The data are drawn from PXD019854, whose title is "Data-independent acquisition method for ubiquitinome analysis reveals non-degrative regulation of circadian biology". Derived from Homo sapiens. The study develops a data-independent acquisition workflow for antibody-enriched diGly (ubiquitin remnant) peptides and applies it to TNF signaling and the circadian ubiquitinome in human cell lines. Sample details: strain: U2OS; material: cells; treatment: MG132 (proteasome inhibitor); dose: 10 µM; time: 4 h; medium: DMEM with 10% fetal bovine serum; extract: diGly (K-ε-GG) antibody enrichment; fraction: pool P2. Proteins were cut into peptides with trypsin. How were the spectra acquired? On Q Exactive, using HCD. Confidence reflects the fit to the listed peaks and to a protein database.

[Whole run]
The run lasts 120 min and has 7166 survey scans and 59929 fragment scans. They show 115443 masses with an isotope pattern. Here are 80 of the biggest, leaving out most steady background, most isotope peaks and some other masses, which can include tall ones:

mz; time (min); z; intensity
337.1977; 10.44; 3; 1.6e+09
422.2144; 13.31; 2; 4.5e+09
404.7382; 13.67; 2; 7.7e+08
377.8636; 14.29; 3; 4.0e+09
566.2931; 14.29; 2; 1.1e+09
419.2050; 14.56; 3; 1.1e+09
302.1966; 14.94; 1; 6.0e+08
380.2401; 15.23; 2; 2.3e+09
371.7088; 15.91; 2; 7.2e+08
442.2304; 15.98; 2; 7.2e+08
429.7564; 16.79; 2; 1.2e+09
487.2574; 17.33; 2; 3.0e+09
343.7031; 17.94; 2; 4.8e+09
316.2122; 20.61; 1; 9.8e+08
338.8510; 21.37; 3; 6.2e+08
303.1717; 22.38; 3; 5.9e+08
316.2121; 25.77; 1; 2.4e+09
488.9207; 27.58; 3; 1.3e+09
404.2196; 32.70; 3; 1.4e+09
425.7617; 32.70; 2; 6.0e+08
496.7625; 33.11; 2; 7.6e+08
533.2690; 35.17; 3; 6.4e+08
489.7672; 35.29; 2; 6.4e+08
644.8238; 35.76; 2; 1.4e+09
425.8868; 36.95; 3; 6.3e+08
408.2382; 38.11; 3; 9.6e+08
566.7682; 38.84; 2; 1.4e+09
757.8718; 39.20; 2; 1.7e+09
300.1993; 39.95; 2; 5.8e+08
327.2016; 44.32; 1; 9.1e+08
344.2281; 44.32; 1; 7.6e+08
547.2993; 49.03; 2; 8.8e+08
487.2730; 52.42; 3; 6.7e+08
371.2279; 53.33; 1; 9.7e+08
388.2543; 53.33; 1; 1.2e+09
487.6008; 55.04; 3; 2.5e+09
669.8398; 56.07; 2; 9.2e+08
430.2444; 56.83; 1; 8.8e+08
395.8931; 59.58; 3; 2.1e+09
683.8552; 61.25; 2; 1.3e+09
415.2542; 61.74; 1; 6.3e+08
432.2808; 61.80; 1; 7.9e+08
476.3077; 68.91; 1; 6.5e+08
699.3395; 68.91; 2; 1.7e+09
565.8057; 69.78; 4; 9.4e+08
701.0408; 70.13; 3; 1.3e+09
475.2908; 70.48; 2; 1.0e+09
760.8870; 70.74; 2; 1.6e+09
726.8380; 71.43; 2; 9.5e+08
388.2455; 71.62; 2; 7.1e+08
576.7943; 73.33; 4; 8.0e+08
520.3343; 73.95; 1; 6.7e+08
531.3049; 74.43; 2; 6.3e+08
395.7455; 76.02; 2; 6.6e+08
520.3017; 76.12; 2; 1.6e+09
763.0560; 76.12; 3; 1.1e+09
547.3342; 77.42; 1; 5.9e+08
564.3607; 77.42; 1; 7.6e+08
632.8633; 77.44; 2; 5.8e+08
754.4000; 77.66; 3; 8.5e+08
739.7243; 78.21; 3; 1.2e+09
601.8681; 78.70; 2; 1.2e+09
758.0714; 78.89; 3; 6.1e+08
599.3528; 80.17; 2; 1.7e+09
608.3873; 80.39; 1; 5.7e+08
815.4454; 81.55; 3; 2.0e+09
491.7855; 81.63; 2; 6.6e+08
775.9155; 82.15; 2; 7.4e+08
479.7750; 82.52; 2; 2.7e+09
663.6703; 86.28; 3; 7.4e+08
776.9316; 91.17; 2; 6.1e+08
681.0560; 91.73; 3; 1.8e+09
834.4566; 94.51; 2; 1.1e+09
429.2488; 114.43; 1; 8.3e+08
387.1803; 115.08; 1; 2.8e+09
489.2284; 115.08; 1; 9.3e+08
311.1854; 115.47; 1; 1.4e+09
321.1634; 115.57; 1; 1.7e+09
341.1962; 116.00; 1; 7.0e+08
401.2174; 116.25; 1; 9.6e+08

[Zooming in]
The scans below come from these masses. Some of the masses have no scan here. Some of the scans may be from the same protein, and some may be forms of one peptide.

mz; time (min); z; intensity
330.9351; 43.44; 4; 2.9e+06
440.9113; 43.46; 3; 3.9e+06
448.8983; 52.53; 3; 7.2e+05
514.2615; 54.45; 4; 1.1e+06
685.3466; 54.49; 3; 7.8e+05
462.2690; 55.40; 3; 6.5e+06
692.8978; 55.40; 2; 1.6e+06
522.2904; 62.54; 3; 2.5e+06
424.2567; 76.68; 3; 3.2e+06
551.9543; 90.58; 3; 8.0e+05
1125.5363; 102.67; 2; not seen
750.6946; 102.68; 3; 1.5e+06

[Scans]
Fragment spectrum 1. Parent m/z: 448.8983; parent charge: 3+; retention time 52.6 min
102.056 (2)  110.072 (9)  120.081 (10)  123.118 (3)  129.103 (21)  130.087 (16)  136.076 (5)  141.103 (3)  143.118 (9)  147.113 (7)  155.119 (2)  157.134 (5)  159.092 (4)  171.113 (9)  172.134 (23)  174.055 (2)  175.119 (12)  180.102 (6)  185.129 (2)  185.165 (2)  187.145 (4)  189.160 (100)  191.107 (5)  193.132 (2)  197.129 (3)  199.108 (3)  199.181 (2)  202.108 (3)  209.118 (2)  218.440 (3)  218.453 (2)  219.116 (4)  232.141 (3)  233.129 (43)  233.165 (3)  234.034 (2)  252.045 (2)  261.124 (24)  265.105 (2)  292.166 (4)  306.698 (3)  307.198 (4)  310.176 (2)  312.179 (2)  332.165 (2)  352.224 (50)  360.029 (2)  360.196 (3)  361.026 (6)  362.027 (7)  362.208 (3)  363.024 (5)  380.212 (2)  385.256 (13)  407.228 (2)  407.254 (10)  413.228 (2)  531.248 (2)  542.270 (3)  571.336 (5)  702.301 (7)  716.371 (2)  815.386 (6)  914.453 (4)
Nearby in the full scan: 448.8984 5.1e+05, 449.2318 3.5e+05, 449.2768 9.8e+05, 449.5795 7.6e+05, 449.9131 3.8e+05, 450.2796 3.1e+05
Interpretation: VALM(ox)VLC(cam)ETHR
Conf.: fairly confident
Competing matches: -
Protein: Histone-lysine N-methyltransferase EHMT2 (EHMT2, Q96KQ7)
Peak identities:
102.056 immonium E
110.072 immonium H
143.118 a2
171.113 b2
175.119 y1
312.179 y2
413.228 y3
531.248 y8²⁺
542.270 y4
702.301 y5
815.386 y6
914.453 y7

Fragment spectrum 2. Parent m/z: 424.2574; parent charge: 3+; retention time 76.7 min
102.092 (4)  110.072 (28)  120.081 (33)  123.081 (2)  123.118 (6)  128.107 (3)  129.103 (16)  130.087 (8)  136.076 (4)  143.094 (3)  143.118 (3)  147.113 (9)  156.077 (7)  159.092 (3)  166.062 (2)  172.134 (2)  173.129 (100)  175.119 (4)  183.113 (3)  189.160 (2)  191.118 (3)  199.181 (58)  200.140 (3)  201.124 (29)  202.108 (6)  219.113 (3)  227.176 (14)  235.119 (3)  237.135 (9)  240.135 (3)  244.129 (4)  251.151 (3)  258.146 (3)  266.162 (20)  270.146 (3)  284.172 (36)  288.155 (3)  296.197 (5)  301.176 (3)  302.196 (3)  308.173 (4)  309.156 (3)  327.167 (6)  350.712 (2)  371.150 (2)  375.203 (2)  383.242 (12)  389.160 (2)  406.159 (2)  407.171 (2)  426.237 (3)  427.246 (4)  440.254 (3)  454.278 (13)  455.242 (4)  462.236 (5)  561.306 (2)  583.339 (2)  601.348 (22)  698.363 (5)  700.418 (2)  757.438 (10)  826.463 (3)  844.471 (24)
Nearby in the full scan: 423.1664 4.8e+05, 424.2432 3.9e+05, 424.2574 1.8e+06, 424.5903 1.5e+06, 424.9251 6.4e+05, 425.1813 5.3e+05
Interpretation: LLSLSGVFAVHK
Conf.: confident
Competing matches: -
Protein: Pseudouridylate synthase TRUB1 (TRUB1, Q8WWH5)
Peak identities:
110.072 immonium H
120.081 immonium F
129.103 y1-H2O
130.087 y1-NH3
147.113 y1
173.129 int LS-CO
183.113 int LS-H2O
191.118 int FA-CO
199.181 a2
201.124 int LS
219.113 int FA
227.176 b2
237.135 int VH
240.135 int LSG-H2O
244.129 int SGV
258.146 int LSG
266.162 y2-H2O
270.146 int SLS-H2O
284.172 y2
288.155 int SLS
296.197 b3-H2O
301.176 y5²⁺
308.173 int AVH
350.712 y6²⁺
375.203 int GVFA
383.242 y3
454.278 y4
455.242 int FAVH
601.348 y5
700.418 y6
757.438 y7
826.463 y8-H2O
844.471 y8

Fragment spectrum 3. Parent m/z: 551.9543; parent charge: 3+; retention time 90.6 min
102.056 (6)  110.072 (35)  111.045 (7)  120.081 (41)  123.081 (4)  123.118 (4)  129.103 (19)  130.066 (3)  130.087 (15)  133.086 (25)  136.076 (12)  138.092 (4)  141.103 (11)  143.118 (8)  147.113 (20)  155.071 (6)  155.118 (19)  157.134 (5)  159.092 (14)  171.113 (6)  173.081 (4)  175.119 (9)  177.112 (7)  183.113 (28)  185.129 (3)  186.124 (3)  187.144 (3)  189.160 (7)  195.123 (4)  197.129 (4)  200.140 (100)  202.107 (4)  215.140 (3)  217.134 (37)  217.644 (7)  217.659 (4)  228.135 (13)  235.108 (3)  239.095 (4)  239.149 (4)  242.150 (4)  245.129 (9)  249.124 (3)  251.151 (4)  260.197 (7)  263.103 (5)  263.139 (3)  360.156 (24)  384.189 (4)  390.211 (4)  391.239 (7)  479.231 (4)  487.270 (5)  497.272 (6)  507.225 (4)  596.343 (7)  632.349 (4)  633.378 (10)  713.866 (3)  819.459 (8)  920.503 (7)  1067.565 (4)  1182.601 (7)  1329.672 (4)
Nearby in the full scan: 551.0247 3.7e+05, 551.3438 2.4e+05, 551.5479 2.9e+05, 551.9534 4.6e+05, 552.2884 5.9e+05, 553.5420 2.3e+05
Interpretation: NLPFDFTWK(gg)MLK
Conf.: confident
Competing matches: -
Protein: Heterogeneous nuclear ribonucleoprotein M (HNRNPM, P52272)
Peak identities:
120.081 immonium F
129.103 y1-H2O
130.087 y1-NH3
147.113 y1
159.092 immonium W
200.140 a2
228.135 b2
260.197 y2
360.156 int PFD
391.239 y3
487.270 int K(gg)ML
507.225 int PFDF
633.378 y4
713.866 y10²⁺
819.459 y5
920.503 y6
1067.565 y7
1182.601 y8
1329.672 y9

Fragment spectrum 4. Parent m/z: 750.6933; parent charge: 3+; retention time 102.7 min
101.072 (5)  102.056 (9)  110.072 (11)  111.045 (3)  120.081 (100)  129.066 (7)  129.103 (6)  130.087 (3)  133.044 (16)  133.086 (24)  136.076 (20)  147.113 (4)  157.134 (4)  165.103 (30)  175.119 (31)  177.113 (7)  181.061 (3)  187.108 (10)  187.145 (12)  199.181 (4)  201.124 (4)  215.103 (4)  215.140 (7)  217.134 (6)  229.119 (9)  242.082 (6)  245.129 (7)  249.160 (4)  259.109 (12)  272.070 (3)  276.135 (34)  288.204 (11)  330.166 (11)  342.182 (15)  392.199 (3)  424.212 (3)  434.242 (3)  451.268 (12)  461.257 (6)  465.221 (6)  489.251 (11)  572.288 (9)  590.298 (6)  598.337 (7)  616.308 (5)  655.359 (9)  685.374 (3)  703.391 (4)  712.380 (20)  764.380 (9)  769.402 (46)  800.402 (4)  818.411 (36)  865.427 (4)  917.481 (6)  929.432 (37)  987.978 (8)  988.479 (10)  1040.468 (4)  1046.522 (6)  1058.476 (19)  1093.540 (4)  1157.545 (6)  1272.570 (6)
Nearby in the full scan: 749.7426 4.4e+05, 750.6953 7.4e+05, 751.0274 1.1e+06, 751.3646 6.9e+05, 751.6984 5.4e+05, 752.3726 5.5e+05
Interpretation: FQPPFFTLDVEC(cam)GGGFYIR
Conf.: confident
Competing matches: -
Protein: Pseudouridylate synthase TRUB1 (TRUB1, Q8WWH5)
Peak identities:
101.072 immonium Q
102.056 immonium E
120.081 immonium F
133.044 immonium C(cam)
136.076 immonium Y
175.119 y1
187.108 int DV-CO
187.145 int TL-CO
201.124 int LD-CO
215.103 int DV
215.140 int TL
217.134 int PF-CO
229.119 int LD
245.129 int PF
259.109 b2-NH3
276.135 b2
288.204 y2
330.166 int TLD
342.182 int PPF
392.199 int PFF
434.242 y3-NH3
451.268 y3
465.221 y8²⁺
489.251 int PPFF
590.298 int PPFFT
598.337 y4
655.359 y5
712.380 y6
764.380 b6
769.402 y7
865.427 b7
929.432 y8
987.978 y17²⁺
988.479 y17²⁺ M+1
1040.468 y9-H2O
1058.476 y9
1093.540 b9
1157.545 y10
1272.570 y11

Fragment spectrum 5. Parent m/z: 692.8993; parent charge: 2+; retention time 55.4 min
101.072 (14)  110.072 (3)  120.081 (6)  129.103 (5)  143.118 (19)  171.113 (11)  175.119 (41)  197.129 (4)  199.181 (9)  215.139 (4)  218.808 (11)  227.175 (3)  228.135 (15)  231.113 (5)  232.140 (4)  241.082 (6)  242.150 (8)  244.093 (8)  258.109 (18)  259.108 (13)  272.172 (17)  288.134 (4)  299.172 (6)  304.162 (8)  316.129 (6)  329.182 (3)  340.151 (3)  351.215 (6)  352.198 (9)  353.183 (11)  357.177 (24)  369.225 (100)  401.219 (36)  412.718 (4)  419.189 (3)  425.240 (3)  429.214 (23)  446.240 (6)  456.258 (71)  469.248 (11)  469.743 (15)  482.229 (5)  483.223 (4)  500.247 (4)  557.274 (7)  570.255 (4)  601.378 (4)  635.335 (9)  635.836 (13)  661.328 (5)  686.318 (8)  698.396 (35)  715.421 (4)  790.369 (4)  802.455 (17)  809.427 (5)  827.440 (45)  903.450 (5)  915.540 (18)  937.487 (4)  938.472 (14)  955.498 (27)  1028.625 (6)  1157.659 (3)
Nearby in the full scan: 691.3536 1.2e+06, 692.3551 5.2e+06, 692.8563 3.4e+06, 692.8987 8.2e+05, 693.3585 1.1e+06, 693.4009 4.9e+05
Interpretation: INEILSNALK(gg)R
Conf.: confident
Competing matches: -
Protein: Heterogeneous nuclear ribonucleoprotein M (HNRNPM, P52272)
Peak identities:
175.119 y1
228.135 b2
299.172 int NAL
329.182 a3
340.151 b3-NH3
357.177 b3
601.378 y4
698.396 y5-NH3
715.421 y5
802.455 y6
915.540 y7
1028.625 y8
1157.659 y9

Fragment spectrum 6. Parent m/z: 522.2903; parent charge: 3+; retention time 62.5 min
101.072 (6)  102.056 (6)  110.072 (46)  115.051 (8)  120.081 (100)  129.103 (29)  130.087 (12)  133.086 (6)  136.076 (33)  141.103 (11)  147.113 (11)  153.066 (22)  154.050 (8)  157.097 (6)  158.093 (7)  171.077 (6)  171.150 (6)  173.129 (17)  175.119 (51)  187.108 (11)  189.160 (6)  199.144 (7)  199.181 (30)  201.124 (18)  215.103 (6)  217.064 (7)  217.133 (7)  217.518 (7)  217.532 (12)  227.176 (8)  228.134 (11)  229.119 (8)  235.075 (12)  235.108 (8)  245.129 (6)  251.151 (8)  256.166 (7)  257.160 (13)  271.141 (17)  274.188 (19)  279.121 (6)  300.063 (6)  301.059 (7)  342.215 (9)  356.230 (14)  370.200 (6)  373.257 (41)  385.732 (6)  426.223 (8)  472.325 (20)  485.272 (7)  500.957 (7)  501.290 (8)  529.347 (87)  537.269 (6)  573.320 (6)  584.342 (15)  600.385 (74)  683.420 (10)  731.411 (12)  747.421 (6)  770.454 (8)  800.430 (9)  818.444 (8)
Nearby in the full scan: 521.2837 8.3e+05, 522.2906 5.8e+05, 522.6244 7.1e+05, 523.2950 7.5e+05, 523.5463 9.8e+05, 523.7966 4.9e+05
Interpretation: LK(gg)EVFSM(ox)AGVVVR
Conf.: confident
Competing matches: -
Protein: Heterogeneous nuclear ribonucleoprotein M (HNRNPM, P52272)
Peak identities:
102.056 immonium E
120.081 immonium F
129.103 int GV-CO
157.097 int GV
158.093 y1-NH3
171.150 int VV-CO
175.119 y1
199.144 int VV
201.124 int EV-CO
217.064 int SM(ox)-H2O
228.134 int AGV
229.119 int EV
235.075 int SM(ox)
235.108 int FS
256.166 int GVV
257.160 y2-NH3
274.188 y2
356.230 b2
373.257 y3
472.325 y4
485.272 b3
500.957 parent-CH4SO³⁺
501.290 parent-CH4SO³⁺ M+1
529.347 y5
584.342 b4
600.385 y6
683.420 y7-CH4SO
731.411 b5
747.421 y7
770.454 y8-CH4SO
800.430 b6-H2O
818.444 b6

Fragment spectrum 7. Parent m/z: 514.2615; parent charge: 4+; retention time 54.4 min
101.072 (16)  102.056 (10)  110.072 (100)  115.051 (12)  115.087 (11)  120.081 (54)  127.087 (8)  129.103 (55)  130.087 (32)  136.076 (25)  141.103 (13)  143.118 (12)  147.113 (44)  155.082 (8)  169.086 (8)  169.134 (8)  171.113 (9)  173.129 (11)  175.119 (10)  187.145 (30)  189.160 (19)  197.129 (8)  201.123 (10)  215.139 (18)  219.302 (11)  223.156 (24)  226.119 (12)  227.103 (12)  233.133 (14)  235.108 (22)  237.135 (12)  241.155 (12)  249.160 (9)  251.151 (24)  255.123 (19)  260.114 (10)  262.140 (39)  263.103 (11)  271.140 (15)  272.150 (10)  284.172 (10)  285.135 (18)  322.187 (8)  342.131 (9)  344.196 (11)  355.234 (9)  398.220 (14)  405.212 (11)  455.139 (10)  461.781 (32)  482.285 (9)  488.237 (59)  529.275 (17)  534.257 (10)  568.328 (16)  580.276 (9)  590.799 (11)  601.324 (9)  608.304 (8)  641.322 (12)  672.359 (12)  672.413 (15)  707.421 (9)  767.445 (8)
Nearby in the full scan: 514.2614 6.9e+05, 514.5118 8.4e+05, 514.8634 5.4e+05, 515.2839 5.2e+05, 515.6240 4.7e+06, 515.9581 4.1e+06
Interpretation: TK(gg)QGPFTLEEHALPEDK
Conf.: confident
Competing matches: -
Protein: Pseudouridylate synthase TRUB1 (TRUB1, Q8WWH5)
Peak identities:
101.072 immonium Q
102.056 immonium E
110.072 immonium H
120.081 immonium F
129.103 y1-H2O
130.087 y1-NH3
147.113 y1
262.140 y2
322.187 int HAL
342.131 int PED
344.196 b2
405.212 y7²⁺
488.237 y4
529.275 b4
534.257 y9²⁺
590.799 y10²⁺
601.324 y5
641.322 y11²⁺
672.359 y6

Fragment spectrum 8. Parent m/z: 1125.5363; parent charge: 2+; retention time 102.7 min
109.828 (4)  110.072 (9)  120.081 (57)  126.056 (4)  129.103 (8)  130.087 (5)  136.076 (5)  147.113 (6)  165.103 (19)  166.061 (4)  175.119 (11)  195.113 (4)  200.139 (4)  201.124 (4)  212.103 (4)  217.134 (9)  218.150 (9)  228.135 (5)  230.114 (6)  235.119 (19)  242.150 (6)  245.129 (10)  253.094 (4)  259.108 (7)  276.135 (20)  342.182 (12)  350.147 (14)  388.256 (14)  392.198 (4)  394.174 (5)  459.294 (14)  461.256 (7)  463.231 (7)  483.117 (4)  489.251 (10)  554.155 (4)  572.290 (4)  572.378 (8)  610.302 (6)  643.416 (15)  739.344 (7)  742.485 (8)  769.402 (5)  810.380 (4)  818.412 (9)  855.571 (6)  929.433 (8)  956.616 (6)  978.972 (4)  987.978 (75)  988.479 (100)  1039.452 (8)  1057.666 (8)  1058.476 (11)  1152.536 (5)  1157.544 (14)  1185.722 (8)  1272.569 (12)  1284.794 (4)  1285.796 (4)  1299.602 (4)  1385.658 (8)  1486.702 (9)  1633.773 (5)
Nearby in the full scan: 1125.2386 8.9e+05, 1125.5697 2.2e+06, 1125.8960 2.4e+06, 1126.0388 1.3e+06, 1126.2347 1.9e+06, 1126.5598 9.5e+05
The same neutral mass as scan 4, at another charge and at about the same time. The peaks in common include scan 4's b2, y1, y7, y8, y9, y10, y11 and y17²⁺.
Interpretation: FQPPFFTLDVEC(cam)GGGFYIR
Conf.: confident
Competing matches: -
Protein: Pseudouridylate synthase TRUB1 (TRUB1, Q8WWH5)
Peak identities:
120.081 immonium F
136.076 immonium Y
175.119 y1
259.108 b2-NH3
276.135 b2
342.182 int PPF
392.198 int PFF
489.251 int PPFF
769.402 y7
929.433 y8
978.972 y17-H2O²⁺
987.978 y17²⁺
988.479 y17²⁺ M+1
1058.476 y9
1157.544 y10
1272.569 y11
1385.658 y12
1486.702 y13
1633.773 y14

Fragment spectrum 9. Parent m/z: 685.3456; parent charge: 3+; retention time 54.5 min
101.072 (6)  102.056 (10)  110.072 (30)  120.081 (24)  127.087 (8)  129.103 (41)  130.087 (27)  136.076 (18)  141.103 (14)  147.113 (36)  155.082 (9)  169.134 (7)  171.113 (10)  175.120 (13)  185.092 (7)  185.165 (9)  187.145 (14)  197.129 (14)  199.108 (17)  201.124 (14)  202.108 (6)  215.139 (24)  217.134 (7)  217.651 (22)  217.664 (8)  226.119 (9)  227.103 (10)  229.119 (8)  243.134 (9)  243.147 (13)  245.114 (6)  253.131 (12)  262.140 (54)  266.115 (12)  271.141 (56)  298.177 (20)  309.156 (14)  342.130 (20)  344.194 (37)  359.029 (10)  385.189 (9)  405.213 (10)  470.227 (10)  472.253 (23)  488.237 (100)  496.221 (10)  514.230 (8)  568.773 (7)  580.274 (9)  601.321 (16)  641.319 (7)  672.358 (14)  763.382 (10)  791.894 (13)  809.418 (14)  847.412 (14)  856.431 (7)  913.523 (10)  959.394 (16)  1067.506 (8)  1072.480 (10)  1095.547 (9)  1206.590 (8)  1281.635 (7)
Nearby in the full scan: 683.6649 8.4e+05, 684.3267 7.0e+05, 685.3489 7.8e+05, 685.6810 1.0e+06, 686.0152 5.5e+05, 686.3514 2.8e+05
The same neutral mass as scan 7, in a different charge state and at about the same time. The peaks in common include that scan's b2, y1, y2, y4, y5, y6, y7²⁺ and y11²⁺.
Interpretation: TK(gg)QGPFTLEEHALPEDK
Conf.: confident
Competing matches: -
Protein: Pseudouridylate synthase TRUB1 (TRUB1, Q8WWH5)
Peak identities:
101.072 immonium Q
102.056 immonium E
110.072 immonium H
120.081 immonium F
127.087 int GP-CO
129.103 y1-H2O
130.087 y1-NH3
147.113 y1
155.082 int GP
187.145 int TL-CO
197.129 int TL-H2O
199.108 int PE-CO
215.139 int TL
227.103 int PE
243.134 int LE
245.114 y2-NH3
262.140 y2
342.130 int PED
344.194 b2
405.213 y7²⁺
470.227 y4-H2O
472.253 b3
488.237 y4
601.321 y5
641.319 y11²⁺
672.358 y6
763.382 y13²⁺
791.894 y14²⁺
809.418 y7
847.412 y15-NH3²⁺
856.431 b7-H2O
1067.506 y9
1281.635 y11

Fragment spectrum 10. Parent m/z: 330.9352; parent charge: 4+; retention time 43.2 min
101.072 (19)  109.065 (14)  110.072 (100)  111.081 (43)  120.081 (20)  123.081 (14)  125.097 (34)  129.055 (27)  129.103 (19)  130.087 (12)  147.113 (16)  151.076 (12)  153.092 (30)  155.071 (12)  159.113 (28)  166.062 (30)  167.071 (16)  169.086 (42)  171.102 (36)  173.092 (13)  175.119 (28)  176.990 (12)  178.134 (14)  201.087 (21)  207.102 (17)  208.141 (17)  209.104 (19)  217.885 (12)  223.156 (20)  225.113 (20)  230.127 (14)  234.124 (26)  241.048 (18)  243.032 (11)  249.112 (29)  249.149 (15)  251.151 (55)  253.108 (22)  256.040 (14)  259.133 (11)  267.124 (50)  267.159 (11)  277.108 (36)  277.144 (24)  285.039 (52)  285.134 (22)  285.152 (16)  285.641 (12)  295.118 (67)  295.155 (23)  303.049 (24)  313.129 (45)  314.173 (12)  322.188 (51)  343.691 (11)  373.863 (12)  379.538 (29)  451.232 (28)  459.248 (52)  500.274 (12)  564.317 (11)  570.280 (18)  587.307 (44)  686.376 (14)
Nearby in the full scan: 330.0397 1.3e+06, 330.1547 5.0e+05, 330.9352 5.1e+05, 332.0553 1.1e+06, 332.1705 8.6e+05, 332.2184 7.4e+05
Interpretation: ALHAELVQHFR
Conf.: confident
Competing matches: -
Protein: Ankyrin repeat domain-containing protein SOWAHC (SOWAHC, Q53LP3)
Peak identities:
101.072 immonium Q
110.072 immonium H
120.081 immonium F
175.119 y1
230.127 y3²⁺
267.159 y6³⁺
285.641 y4-NH3²⁺
314.173 int AEL
322.188 b3
343.691 y5²⁺
379.538 y9³⁺
451.232 int LHAE
459.248 y3
500.274 b9²⁺
570.280 y4-NH3
587.307 y4
686.376 y5

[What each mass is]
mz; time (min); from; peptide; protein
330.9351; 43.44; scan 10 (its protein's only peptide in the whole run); ALHAELVQHFR; SOWAHC (rests on one peptide)
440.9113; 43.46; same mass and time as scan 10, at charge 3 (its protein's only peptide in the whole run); ALHAELVQHFR; SOWAHC (rests on one peptide)
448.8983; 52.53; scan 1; VALM(ox)VLC(cam)ETHR; EHMT2
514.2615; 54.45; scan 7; TK(gg)QGPFTLEEHALPEDK; TRUB1
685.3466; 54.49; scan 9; TK(gg)QGPFTLEEHALPEDK; TRUB1
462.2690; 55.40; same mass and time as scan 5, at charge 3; INEILSNALK(gg)R; HNRNPM
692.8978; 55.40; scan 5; INEILSNALK(gg)R; HNRNPM
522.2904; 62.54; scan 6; LK(gg)EVFSM(ox)AGVVVR; HNRNPM
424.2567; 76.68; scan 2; LLSLSGVFAVHK; TRUB1
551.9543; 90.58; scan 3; NLPFDFTWK(gg)MLK; HNRNPM
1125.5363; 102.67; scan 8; FQPPFFTLDVEC(cam)GGGFYIR; TRUB1
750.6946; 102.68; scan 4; FQPPFFTLDVEC(cam)GGGFYIR; TRUB1

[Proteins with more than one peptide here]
- Scans 2, 4, 7, 8 and 9: 3 peptides of Pseudouridylate synthase TRUB1 (TRUB1, Q8WWH5). These scans cover residues 65-76, 238-256 and 278-294 of its 349 residues.
- Scans 3, 5 and 6: 3 peptides of Heterogeneous nuclear ribonucleoprotein M (HNRNPM, P52272). These scans cover residues 220-232, 372-382 and 659-670 of its 730 residues.